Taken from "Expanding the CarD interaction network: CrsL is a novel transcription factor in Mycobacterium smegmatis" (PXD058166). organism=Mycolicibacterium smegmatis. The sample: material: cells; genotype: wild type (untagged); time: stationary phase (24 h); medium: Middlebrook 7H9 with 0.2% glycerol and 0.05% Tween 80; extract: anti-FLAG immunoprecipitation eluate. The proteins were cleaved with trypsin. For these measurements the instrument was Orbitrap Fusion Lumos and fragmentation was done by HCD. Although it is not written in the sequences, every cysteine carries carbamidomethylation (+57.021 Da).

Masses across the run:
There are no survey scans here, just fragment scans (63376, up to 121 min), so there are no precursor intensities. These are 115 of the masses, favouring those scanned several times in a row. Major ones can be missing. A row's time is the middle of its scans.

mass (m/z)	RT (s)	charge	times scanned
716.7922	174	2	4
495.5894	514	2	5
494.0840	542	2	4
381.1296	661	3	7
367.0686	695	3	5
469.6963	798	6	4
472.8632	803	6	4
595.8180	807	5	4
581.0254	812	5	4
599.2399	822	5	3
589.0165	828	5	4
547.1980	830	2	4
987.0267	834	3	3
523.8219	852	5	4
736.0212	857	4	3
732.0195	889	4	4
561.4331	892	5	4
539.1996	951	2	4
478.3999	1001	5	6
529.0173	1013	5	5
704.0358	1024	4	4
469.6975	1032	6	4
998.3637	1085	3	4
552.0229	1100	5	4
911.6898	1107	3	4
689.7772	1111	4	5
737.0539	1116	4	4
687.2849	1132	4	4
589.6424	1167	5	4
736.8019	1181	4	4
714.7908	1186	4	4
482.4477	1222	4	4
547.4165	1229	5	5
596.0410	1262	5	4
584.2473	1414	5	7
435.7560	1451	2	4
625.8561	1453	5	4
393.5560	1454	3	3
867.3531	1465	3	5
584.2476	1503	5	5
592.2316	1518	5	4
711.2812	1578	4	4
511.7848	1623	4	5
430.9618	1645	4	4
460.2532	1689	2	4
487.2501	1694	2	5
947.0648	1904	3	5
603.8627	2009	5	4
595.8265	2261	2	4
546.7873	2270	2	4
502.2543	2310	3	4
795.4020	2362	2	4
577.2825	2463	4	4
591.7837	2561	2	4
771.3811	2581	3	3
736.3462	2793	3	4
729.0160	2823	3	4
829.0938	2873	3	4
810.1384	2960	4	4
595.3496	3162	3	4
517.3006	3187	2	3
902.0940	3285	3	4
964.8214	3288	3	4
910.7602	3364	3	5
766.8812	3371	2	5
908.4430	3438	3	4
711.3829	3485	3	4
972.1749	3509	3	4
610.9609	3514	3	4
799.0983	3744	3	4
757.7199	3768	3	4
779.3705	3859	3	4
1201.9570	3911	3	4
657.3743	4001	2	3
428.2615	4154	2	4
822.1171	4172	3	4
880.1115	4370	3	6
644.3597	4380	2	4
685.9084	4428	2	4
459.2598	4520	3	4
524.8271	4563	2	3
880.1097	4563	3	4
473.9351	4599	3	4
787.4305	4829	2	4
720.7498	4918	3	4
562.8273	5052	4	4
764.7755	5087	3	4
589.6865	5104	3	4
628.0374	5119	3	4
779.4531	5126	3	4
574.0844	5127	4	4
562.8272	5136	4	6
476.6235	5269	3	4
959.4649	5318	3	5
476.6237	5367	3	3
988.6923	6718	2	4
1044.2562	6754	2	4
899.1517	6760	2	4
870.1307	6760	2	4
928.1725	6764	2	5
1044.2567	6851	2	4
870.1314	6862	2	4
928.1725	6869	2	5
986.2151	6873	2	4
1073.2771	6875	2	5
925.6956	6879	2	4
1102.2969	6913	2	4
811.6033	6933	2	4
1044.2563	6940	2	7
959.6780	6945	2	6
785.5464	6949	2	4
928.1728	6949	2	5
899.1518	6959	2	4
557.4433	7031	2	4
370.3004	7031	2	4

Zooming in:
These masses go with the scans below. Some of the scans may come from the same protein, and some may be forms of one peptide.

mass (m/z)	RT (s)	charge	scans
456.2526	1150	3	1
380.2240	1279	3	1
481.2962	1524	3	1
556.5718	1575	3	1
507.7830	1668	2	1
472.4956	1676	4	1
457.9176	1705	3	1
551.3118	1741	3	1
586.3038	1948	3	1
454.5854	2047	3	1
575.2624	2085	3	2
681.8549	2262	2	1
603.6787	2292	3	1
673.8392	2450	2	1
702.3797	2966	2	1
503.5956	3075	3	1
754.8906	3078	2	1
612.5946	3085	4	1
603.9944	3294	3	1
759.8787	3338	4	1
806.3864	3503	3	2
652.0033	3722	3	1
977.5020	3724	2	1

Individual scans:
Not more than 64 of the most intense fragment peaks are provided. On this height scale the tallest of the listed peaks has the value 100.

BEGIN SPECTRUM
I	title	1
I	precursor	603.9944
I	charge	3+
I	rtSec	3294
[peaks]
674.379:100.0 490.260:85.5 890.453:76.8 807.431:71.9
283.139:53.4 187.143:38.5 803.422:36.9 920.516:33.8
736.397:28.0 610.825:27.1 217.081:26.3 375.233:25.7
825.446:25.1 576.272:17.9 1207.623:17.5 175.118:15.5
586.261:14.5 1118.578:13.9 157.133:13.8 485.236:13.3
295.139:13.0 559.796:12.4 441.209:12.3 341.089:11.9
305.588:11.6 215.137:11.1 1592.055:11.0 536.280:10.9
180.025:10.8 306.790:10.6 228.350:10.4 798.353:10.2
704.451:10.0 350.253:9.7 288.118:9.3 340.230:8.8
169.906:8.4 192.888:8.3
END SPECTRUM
Interpreted peaks:
y6: 674.379
y4: 490.260
y8: 890.453
b8: 807.431
a2: 187.143
y7: 803.422
b9: 920.516
b7: 736.397
internal-SE: 217.081
y3: 375.233
b12: 1207.623
y1: 175.118
b11-H2O: 1118.578
b11-H2O++: 559.796
b2: 215.137
internal-SEA: 288.118
Matches:
* TLADHVVALSEAIDTVR, probability 0.99
Protein: Long-chain acyl-CoA synthase (MSMEI_3678, I7G3K0)

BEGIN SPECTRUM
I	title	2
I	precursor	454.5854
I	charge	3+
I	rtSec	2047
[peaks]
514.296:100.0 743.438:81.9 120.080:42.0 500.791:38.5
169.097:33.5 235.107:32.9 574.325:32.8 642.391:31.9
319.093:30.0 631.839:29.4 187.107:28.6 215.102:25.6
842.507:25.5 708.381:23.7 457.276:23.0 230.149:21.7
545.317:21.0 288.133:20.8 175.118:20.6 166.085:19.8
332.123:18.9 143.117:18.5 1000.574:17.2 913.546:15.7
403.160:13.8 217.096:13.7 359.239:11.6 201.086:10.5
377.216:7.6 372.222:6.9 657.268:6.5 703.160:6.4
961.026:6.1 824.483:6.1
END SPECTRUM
Interpreted peaks:
y4: 514.296
y6: 743.438
imm F: 120.080
y9++: 500.791
internal-FS: 235.107
y10++: 574.325
y5: 642.391
y11++: 631.839
a2: 187.107
b2: 215.102
y7: 842.507
y8++: 457.276
internal-TK: 230.149
y1: 175.118
y9: 1000.574
y8: 913.546
internal-FS-H2O: 217.096
y6++: 372.222
Matches:
* VDFSAVTKPIER, probability 0.99
Protein: Long-chain acyl-CoA synthase (MSMEI_3678, I7G3K0)

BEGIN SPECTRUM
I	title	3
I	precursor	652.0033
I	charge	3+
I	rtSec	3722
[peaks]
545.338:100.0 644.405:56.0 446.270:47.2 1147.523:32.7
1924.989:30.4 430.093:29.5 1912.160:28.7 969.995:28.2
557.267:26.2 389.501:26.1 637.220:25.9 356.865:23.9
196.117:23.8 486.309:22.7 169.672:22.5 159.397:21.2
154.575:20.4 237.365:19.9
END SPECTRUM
Interpreted peaks:
y5: 545.338
y6: 644.405
y4: 446.270
b12: 1147.523
Matches:
* ALGTPGYDASVDYVVSALR, probability 0.60
* something else, probability 0.40
Protein: Hydrolase (MSMEG_0806, A0QQM2), if the peptide is right

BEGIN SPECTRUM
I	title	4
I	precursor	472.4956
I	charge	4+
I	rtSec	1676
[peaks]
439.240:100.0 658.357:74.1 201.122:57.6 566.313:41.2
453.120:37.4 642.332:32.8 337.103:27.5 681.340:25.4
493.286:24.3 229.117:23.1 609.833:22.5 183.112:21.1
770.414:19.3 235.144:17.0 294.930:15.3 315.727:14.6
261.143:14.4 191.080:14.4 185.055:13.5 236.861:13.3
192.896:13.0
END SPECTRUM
Interpreted peaks:
y12+++: 439.240
y12++: 658.357
a2: 201.122
y10++: 566.313
y6: 642.332
b2: 229.117
y11++: 609.833
y7: 770.414
Matches:
* EVIDDPSFTLKGSHSVR, probability 0.90
Protein: Long-chain acyl-CoA synthase (MSMEI_3678, I7G3K0)

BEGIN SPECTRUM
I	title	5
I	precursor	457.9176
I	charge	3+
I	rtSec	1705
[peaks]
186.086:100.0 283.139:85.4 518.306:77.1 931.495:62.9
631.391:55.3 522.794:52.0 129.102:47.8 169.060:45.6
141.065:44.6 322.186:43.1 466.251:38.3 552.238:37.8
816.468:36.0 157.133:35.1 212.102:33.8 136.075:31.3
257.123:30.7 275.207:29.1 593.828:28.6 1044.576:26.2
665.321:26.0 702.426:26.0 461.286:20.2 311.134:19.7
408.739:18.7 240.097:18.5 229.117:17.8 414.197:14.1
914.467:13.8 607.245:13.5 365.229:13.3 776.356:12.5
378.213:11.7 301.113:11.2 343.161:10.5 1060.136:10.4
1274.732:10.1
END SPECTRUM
Interpreted peaks:
b2: 186.086
b2-NH3: 169.060
y8: 816.468
b3: 257.123
y12++: 593.828
y4: 461.286
y8++: 408.739
b3-NH3: 240.097
Matches:
* NAADALVAANKSAR, probability 0.45
* NAAADLVAANKSAR, probability 0.15
* something else, probability 0.40
The peaks leave doubt about the order of one residue pair.
Protein: Long-chain acyl-CoA synthase (MSMEI_3678, I7G3K0), if the peptide is right

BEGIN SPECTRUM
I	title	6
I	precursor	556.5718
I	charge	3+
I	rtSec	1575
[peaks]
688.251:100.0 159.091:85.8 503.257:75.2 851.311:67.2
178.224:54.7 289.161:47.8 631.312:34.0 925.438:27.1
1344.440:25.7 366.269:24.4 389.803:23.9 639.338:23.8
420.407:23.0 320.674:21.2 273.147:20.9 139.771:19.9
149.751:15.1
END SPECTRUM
Interpreted peaks:
b6: 688.251
imm W: 159.091
y4: 503.257
b7: 851.311
y2: 289.161
y5: 631.312
Matches:
* RDEDGDYWQVDNR, probability 0.90
Protein: Long-chain acyl-CoA synthase (MSMEI_3678, I7G3K0)

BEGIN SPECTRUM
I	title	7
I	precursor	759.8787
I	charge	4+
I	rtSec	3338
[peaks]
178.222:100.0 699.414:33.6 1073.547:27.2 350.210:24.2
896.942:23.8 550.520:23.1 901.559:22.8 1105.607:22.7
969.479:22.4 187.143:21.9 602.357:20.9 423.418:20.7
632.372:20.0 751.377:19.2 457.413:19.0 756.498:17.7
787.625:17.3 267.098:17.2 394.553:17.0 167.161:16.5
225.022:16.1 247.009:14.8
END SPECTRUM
Interpreted peaks:
y6: 699.414
y6++: 350.210
y5: 602.357
Matches:
* DKGFDVETPEFEVRLPYAEDPQVTVR, probability 0.60
* something else, probability 0.40
Protein: Hydrolase (MSMEG_0806, A0QQM2), if the peptide is right

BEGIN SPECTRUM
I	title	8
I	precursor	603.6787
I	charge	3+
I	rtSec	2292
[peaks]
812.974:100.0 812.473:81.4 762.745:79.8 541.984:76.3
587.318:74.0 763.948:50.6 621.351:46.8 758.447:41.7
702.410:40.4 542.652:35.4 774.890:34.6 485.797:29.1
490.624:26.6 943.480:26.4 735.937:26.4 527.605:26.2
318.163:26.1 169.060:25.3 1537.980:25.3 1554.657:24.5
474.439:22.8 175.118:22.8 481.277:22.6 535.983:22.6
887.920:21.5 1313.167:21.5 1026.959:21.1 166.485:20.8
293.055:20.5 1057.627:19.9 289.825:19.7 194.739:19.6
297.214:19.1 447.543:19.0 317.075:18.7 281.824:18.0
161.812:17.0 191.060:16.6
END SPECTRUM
Interpreted peaks:
y16++ isotope: 812.974
y16++: 812.473
y16+++: 541.984
y15++: 763.948
y7: 758.447
y9++: 485.797
b2-NH3: 169.060
y10: 1057.627
Matches:
* ANPGPTTISLVAGVRVEK, probability 0.90
Protein: Hydrolase (MSMEG_0806, A0QQM2)

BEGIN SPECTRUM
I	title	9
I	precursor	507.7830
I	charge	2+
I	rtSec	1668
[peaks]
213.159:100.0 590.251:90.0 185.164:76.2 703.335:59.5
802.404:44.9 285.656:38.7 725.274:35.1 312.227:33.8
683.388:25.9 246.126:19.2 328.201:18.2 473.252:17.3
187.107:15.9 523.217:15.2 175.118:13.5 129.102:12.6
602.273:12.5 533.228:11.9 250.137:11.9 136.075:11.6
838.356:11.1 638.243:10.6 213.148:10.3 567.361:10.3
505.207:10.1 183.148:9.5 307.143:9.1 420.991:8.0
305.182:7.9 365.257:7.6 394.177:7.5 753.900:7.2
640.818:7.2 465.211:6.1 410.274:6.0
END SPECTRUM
Interpreted peaks:
b2: 213.159
y6: 590.251
a2: 185.164
y7: 703.335
y8: 802.404
b3: 312.227
y1: 175.118
y5: 533.228
Matches:
* VLVLGGGEDR, probability 0.99
Protein: Long-chain acyl-CoA synthase (MSMEI_3678, I7G3K0)

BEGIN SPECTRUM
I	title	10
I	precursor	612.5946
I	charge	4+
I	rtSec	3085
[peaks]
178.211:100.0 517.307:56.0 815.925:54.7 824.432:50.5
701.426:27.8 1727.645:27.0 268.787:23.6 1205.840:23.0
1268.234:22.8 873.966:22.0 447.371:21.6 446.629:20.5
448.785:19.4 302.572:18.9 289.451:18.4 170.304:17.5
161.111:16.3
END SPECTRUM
Interpreted peaks:
y5: 517.307
b16-NH3++: 815.925
b16++: 824.432
y7: 701.426
b17++: 873.966
y9-NH3++: 448.785
Matches:
* QGAHVGVLMETRPSALVAIAALSR, probability 0.60
* something else, probability 0.40
Protein: Long-chain acyl-CoA synthase (MSMEI_3678, I7G3K0), if the peptide is right

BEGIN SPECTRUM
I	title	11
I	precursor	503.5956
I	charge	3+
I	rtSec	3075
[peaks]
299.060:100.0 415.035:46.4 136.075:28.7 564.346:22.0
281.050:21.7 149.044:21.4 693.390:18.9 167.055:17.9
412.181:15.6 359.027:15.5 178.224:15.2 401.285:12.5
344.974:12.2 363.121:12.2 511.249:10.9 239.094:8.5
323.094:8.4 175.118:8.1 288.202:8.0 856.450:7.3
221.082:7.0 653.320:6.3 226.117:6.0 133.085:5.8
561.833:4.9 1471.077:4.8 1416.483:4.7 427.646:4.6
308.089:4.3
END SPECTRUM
Interpreted peaks:
imm Y: 136.075
y4: 564.346
y5: 693.390
internal-PQAD: 412.181
y3: 401.285
internal-PQADV: 511.249
y1: 175.118
y2: 288.202
y6: 856.450
b7: 653.320
Matches:
* AAPQADVYEYLIR, probability 0.99
Protein: Long-chain acyl-CoA synthase (MSMEI_3678, I7G3K0)

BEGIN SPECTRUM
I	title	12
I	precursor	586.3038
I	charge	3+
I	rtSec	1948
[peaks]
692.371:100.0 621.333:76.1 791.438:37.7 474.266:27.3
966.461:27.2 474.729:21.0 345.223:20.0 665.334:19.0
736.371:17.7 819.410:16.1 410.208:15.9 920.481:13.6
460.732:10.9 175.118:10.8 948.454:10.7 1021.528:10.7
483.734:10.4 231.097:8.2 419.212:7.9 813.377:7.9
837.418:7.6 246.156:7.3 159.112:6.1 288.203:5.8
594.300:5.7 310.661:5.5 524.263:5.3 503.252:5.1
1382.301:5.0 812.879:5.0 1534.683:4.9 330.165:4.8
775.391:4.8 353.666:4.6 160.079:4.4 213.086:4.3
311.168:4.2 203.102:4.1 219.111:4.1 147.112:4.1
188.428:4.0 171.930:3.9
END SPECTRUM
Interpreted peaks:
y6: 692.371
y5: 621.333
y7: 791.438
y4: 474.266
b10: 966.461
b10-H2O++: 474.729
y3: 345.223
b7: 665.334
b8: 736.371
b9-H2O: 819.410
b9-H2O++: 410.208
y8: 920.481
y1: 175.118
b10-H2O: 948.454
y9: 1021.528
b10++: 483.734
internal-TE: 231.097
b9++: 419.212
b9: 837.418
y2: 246.156
b6: 594.300
b11-H2O++: 524.263
internal-TEV: 330.165
internal-TE-H2O: 213.086
y5++: 311.168
internal-TE-CO: 203.102
internal-AF: 219.111
Matches:
* ITHGANAATEVAFEVAR, probability 0.99
Protein: Long-chain acyl-CoA synthase (MSMEI_3678, I7G3K0)

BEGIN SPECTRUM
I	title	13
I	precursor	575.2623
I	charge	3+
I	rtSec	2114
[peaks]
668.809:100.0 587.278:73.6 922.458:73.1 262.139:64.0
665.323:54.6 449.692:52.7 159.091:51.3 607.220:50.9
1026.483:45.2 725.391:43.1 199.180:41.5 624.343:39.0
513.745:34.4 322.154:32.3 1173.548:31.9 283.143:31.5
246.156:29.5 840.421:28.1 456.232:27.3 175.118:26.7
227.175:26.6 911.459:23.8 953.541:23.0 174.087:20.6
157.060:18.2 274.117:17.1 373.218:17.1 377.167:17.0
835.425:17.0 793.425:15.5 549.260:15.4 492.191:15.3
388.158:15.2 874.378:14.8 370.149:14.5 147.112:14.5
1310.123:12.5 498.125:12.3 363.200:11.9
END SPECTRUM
Interpreted peaks:
y11++: 668.809
y10++: 587.278
imm W: 159.091
y9: 1026.483
y6: 725.391
y5: 624.343
y9++: 513.745
y10: 1173.548
y7: 840.421
y8++: 456.232
y1: 175.118
y8: 911.459
a2: 174.087
internal-SW: 274.117
b3: 388.158
b3-H2O: 370.149
y6++: 363.200
Matches:
* NSWYFDADTGTYKR, probability 0.99
Protein: Long-chain acyl-CoA synthase (MSMEI_3678, I7G3K0)
Looks chimeric with: LLSGIYEPTR [z=2] - b2 227.175, y3 373.218, y5 665.323, y7 835.425, y8 922.458

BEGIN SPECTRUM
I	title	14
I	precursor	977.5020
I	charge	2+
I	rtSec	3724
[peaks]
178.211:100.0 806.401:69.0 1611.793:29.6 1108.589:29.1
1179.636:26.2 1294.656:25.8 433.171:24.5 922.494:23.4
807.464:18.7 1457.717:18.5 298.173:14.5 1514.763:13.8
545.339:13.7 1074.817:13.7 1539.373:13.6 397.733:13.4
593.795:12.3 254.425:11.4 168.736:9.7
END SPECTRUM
Interpreted peaks:
y15++: 806.401
y15: 1611.793
y10: 1108.589
y11: 1179.636
y12: 1294.656
internal-PGYD: 433.171
y8: 922.494
y7: 807.464
y13: 1457.717
y5: 545.339
Matches:
* ALGTPGYDASVDYVVSALR, probability 0.99
Protein: Hydrolase (MSMEG_0806, A0QQM2)

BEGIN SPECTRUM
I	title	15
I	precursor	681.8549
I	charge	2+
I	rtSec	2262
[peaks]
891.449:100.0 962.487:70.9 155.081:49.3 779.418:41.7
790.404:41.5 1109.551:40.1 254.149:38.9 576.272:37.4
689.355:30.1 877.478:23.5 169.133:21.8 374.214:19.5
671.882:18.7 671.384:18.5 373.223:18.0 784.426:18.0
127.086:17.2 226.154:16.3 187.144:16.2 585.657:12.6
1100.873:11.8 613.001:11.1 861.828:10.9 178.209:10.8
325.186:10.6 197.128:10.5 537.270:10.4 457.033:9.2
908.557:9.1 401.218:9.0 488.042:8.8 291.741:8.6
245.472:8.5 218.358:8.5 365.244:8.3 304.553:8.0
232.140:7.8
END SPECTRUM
Interpreted peaks:
y9: 891.449
y10: 962.487
b2: 155.081
y8: 790.404
y11: 1109.551
b3: 254.149
y6: 576.272
y7: 689.355
internal-PV-CO: 169.133
y4: 374.214
a4: 373.223
a2: 127.086
a3: 226.154
internal-PV: 197.128
b4: 401.218
y2: 232.140
Matches:
* GPVFATTISDAAGR, probability 0.99
Protein: Long-chain acyl-CoA synthase (MSMEI_3678, I7G3K0)

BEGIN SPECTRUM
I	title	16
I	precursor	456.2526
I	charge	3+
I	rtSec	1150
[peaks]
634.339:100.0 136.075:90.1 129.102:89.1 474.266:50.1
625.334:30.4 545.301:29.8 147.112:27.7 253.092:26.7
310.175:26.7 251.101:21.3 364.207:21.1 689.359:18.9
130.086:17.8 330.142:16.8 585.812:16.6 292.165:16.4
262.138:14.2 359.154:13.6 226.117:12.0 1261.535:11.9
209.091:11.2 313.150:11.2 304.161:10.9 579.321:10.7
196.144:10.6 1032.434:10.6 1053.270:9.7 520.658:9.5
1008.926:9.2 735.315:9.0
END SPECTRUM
Interpreted peaks:
y12++: 634.339
y4: 474.266
y12-H2O++: 625.334
y5: 545.301
y7: 689.359
y11++: 585.812
y2: 304.161
internal-PRVPE: 579.321
Matches:
* VPRVPEGSAGIER, probability 0.99
Protein: Hydrolase (MSMEG_0806, A0QQM2)

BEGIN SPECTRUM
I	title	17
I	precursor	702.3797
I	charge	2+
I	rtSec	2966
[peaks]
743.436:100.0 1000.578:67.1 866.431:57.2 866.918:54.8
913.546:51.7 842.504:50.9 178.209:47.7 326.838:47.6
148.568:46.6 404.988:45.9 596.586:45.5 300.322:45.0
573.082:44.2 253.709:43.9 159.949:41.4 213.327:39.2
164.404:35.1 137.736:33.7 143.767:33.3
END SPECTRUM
Relative to scan 2, the neutral mass is about 42.01 Da heavier. Shared peaks include scan 2's y6, y7, y8 and y9.
Interpreted peaks:
y6: 743.436
y9: 1000.578
y8: 913.546
y7: 842.504
Matches:
* (ac)-VDFSAVTKPIER, probability 0.90
Protein: Long-chain acyl-CoA synthase (MSMEI_3678, I7G3K0)

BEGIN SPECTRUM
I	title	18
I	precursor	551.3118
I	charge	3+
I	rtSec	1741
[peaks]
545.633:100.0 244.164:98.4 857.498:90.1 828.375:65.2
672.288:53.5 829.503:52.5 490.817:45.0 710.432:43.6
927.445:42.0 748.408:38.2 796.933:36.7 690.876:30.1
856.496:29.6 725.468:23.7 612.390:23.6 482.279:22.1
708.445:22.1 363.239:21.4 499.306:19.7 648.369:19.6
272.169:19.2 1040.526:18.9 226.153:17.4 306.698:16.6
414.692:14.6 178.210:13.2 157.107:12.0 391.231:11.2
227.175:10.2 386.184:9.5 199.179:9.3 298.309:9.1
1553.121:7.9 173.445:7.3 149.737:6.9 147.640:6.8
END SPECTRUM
Interpreted peaks:
prec-NH3+++: 545.633
b8: 828.375
b6: 672.288
y9++: 490.817
b9: 927.445
y14++: 748.408
b13++: 690.876
y6: 725.468
y5: 612.390
y4-NH3: 482.279
y6-NH3: 708.445
y6++: 363.239
y4: 499.306
y12++: 648.369
y2: 272.169
b10: 1040.526
y5++: 306.698
b8++: 414.692
y1-H2O: 157.107
internal-LL: 227.175
b7++: 386.184
internal-LL-CO: 199.179
Matches:
* RAEADEVGVLLARPR, probability 0.99
Protein: Long-chain acyl-CoA synthase (MSMEI_3678, I7G3K0)

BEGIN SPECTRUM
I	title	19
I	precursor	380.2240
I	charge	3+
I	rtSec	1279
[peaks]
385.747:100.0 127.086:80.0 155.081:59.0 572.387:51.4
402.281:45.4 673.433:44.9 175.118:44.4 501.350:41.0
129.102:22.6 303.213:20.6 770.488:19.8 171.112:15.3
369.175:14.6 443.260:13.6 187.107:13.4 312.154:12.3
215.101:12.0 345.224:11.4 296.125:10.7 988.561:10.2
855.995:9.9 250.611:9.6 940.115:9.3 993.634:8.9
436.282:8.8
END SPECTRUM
Interpreted peaks:
y7++: 385.747
a2: 127.086
b2: 155.081
y5: 572.387
y3: 402.281
y6: 673.433
y1: 175.118
y4: 501.350
y2: 303.213
y7: 770.488
internal-AV: 171.112
b4: 369.175
y8++: 443.260
internal-VD-CO: 187.107
internal-PVD: 312.154
internal-VD: 215.101
Matches:
* GPVDPTAVVKR, probability 0.99
Protein: Long-chain acyl-CoA synthase (MSMEI_3678, I7G3K0)

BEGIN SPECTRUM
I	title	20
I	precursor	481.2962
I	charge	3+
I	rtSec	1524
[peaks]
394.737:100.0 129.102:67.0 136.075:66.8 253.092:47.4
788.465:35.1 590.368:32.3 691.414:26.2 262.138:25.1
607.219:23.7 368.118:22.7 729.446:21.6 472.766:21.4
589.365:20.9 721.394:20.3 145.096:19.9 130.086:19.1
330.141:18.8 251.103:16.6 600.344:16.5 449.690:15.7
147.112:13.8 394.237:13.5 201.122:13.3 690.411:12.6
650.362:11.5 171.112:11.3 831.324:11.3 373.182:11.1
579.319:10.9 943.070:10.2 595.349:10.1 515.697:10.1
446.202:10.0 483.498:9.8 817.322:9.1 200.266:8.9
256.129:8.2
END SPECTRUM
Interpreted peaks:
y1-H2O: 129.102
y7: 729.446
y1-NH3: 130.086
b5: 600.344
y1: 147.112
b3: 373.182
Matches:
* RTDVKIPVVSVTK, probability 0.90
Protein: Hydrolase (MSMEG_0806, A0QQM2)

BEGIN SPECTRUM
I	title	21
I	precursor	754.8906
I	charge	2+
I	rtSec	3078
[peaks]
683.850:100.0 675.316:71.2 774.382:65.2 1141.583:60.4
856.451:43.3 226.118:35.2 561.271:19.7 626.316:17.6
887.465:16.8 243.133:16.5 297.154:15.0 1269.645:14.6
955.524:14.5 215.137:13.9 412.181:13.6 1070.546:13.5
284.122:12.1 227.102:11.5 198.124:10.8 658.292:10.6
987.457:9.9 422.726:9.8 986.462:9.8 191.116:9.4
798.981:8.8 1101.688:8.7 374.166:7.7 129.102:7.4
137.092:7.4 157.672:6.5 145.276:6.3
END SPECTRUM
Interpreted peaks:
y11++: 683.850
y9: 1141.583
y6: 856.451
y10-H2O++: 626.316
internal-APQ: 297.154
y10: 1269.645
y7: 955.524
internal-PQAD: 412.181
y8: 1070.546
Matches:
* AAPQADVYEYLIR, probability 0.99
Protein: Long-chain acyl-CoA synthase (MSMEI_3678, I7G3K0)

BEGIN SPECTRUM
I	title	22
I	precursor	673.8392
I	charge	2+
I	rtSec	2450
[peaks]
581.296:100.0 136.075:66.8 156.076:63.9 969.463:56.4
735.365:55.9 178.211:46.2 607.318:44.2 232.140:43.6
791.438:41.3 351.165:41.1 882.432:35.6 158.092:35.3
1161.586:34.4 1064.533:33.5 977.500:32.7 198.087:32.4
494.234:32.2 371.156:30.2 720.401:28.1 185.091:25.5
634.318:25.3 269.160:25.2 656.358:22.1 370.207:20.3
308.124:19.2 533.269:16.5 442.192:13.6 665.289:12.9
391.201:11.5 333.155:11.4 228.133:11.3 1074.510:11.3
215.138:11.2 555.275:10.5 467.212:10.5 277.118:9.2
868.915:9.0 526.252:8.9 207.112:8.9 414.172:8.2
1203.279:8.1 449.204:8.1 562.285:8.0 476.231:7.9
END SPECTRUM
Interpreted peaks:
y11++: 581.296
y5: 607.318
y2: 232.140
y7: 791.438
a2: 158.092
y11: 1161.586
y10: 1064.533
y9: 977.500
y4: 494.234
internal-PSGE: 371.156
y6: 720.401
internal-PSGEA: 442.192
internal-PSGEAL: 555.275
Matches:
* NAPSGEALLFDGR, probability 0.99
Protein: Long-chain acyl-CoA synthase (MSMEI_3678, I7G3K0)

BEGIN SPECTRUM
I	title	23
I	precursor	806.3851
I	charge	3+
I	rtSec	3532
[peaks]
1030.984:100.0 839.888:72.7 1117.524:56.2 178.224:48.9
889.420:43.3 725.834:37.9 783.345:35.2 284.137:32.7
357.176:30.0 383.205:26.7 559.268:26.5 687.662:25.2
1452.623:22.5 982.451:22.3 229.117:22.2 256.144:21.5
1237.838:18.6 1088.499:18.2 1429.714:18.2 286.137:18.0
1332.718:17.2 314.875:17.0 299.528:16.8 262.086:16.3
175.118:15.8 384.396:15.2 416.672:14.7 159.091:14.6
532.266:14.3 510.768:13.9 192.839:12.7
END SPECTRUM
Interpreted peaks:
y18++: 1030.984
y15++: 839.888
y10: 1117.524
y16++: 889.420
y13++: 725.834
y14++: 783.345
internal-PW: 284.137
b4: 357.176
internal-PWV: 383.205
y10++: 559.268
y17++: 982.451
internal-ID: 229.117
internal-PW-CO: 256.144
y19++: 1088.499
internal-GID: 286.137
y1: 175.118
imm W: 159.091
Matches:
* AGIDPWVIDFGEPDKVEGGMER, probability 0.90
Protein: Long-chain acyl-CoA synthase (MSMEI_3678, I7G3K0)

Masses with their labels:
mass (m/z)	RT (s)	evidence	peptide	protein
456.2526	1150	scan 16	VPRVPEGSAGIER	Hydrolase (A0QQM2)
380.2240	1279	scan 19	GPVDPTAVVKR	Long-chain acyl-CoA synthase (I7G3K0)
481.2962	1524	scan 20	RTDVKIPVVSVTK	Hydrolase (A0QQM2)
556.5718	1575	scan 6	RDEDGDYWQVDNR	Long-chain acyl-CoA synthase (I7G3K0)
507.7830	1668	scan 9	VLVLGGGEDR	Long-chain acyl-CoA synthase (I7G3K0)
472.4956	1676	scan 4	EVIDDPSFTLKGSHSVR	Long-chain acyl-CoA synthase (I7G3K0)
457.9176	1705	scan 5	NAADALVAANKSAR (only a guess)	Long-chain acyl-CoA synthase (I7G3K0), if the peptide is right
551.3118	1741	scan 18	RAEADEVGVLLARPR	Long-chain acyl-CoA synthase (I7G3K0)
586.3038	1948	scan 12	ITHGANAATEVAFEVAR	Long-chain acyl-CoA synthase (I7G3K0)
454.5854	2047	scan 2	VDFSAVTKPIER	Long-chain acyl-CoA synthase (I7G3K0)
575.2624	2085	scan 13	NSWYFDADTGTYKR	Long-chain acyl-CoA synthase (I7G3K0)
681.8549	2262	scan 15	GPVFATTISDAAGR	Long-chain acyl-CoA synthase (I7G3K0)
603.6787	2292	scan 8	ANPGPTTISLVAGVRVEK	Hydrolase (A0QQM2)
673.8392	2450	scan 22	NAPSGEALLFDGR	Long-chain acyl-CoA synthase (I7G3K0)
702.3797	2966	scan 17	(ac)-VDFSAVTKPIER	Long-chain acyl-CoA synthase (I7G3K0)
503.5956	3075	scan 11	AAPQADVYEYLIR	Long-chain acyl-CoA synthase (I7G3K0)
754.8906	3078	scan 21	AAPQADVYEYLIR	Long-chain acyl-CoA synthase (I7G3K0)
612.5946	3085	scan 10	QGAHVGVLMETRPSALVAIAALSR (uncertain)	Long-chain acyl-CoA synthase (I7G3K0), if the peptide is right
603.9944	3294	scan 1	TLADHVVALSEAIDTVR	Long-chain acyl-CoA synthase (I7G3K0)
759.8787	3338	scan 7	DKGFDVETPEFEVRLPYAEDPQVTVR (uncertain)	Hydrolase (A0QQM2), if the peptide is right
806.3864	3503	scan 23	AGIDPWVIDFGEPDKVEGGMER	Long-chain acyl-CoA synthase (I7G3K0)
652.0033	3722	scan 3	ALGTPGYDASVDYVVSALR (uncertain)	Hydrolase (A0QQM2), if the peptide is right
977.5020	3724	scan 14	ALGTPGYDASVDYVVSALR	Hydrolase (A0QQM2)

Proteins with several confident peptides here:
- Scans 1, 2, 4, 6, 9, 11, 12, 13, 15, 17, 18, 19, 21, 22 and 23: 13 peptides of Long-chain acyl-CoA synthase (MSMEI_3678, I7G3K0). These scans cover residues 2-13, 97-135, 321-333, 391-407, 458-470, 561-570, 706-722, 802-827, 845-857, 866-879 and 963-976 of its 998 residues. Scans 5 and 10 may belong here too.
- Scans 8, 14, 16 and 20: 4 peptides of Hydrolase (MSMEG_0806, A0QQM2). These scans cover residues 82-100, 216-228, 236-253 and 373-385 of its 503 residues. Scans 3 and 7 may belong here too.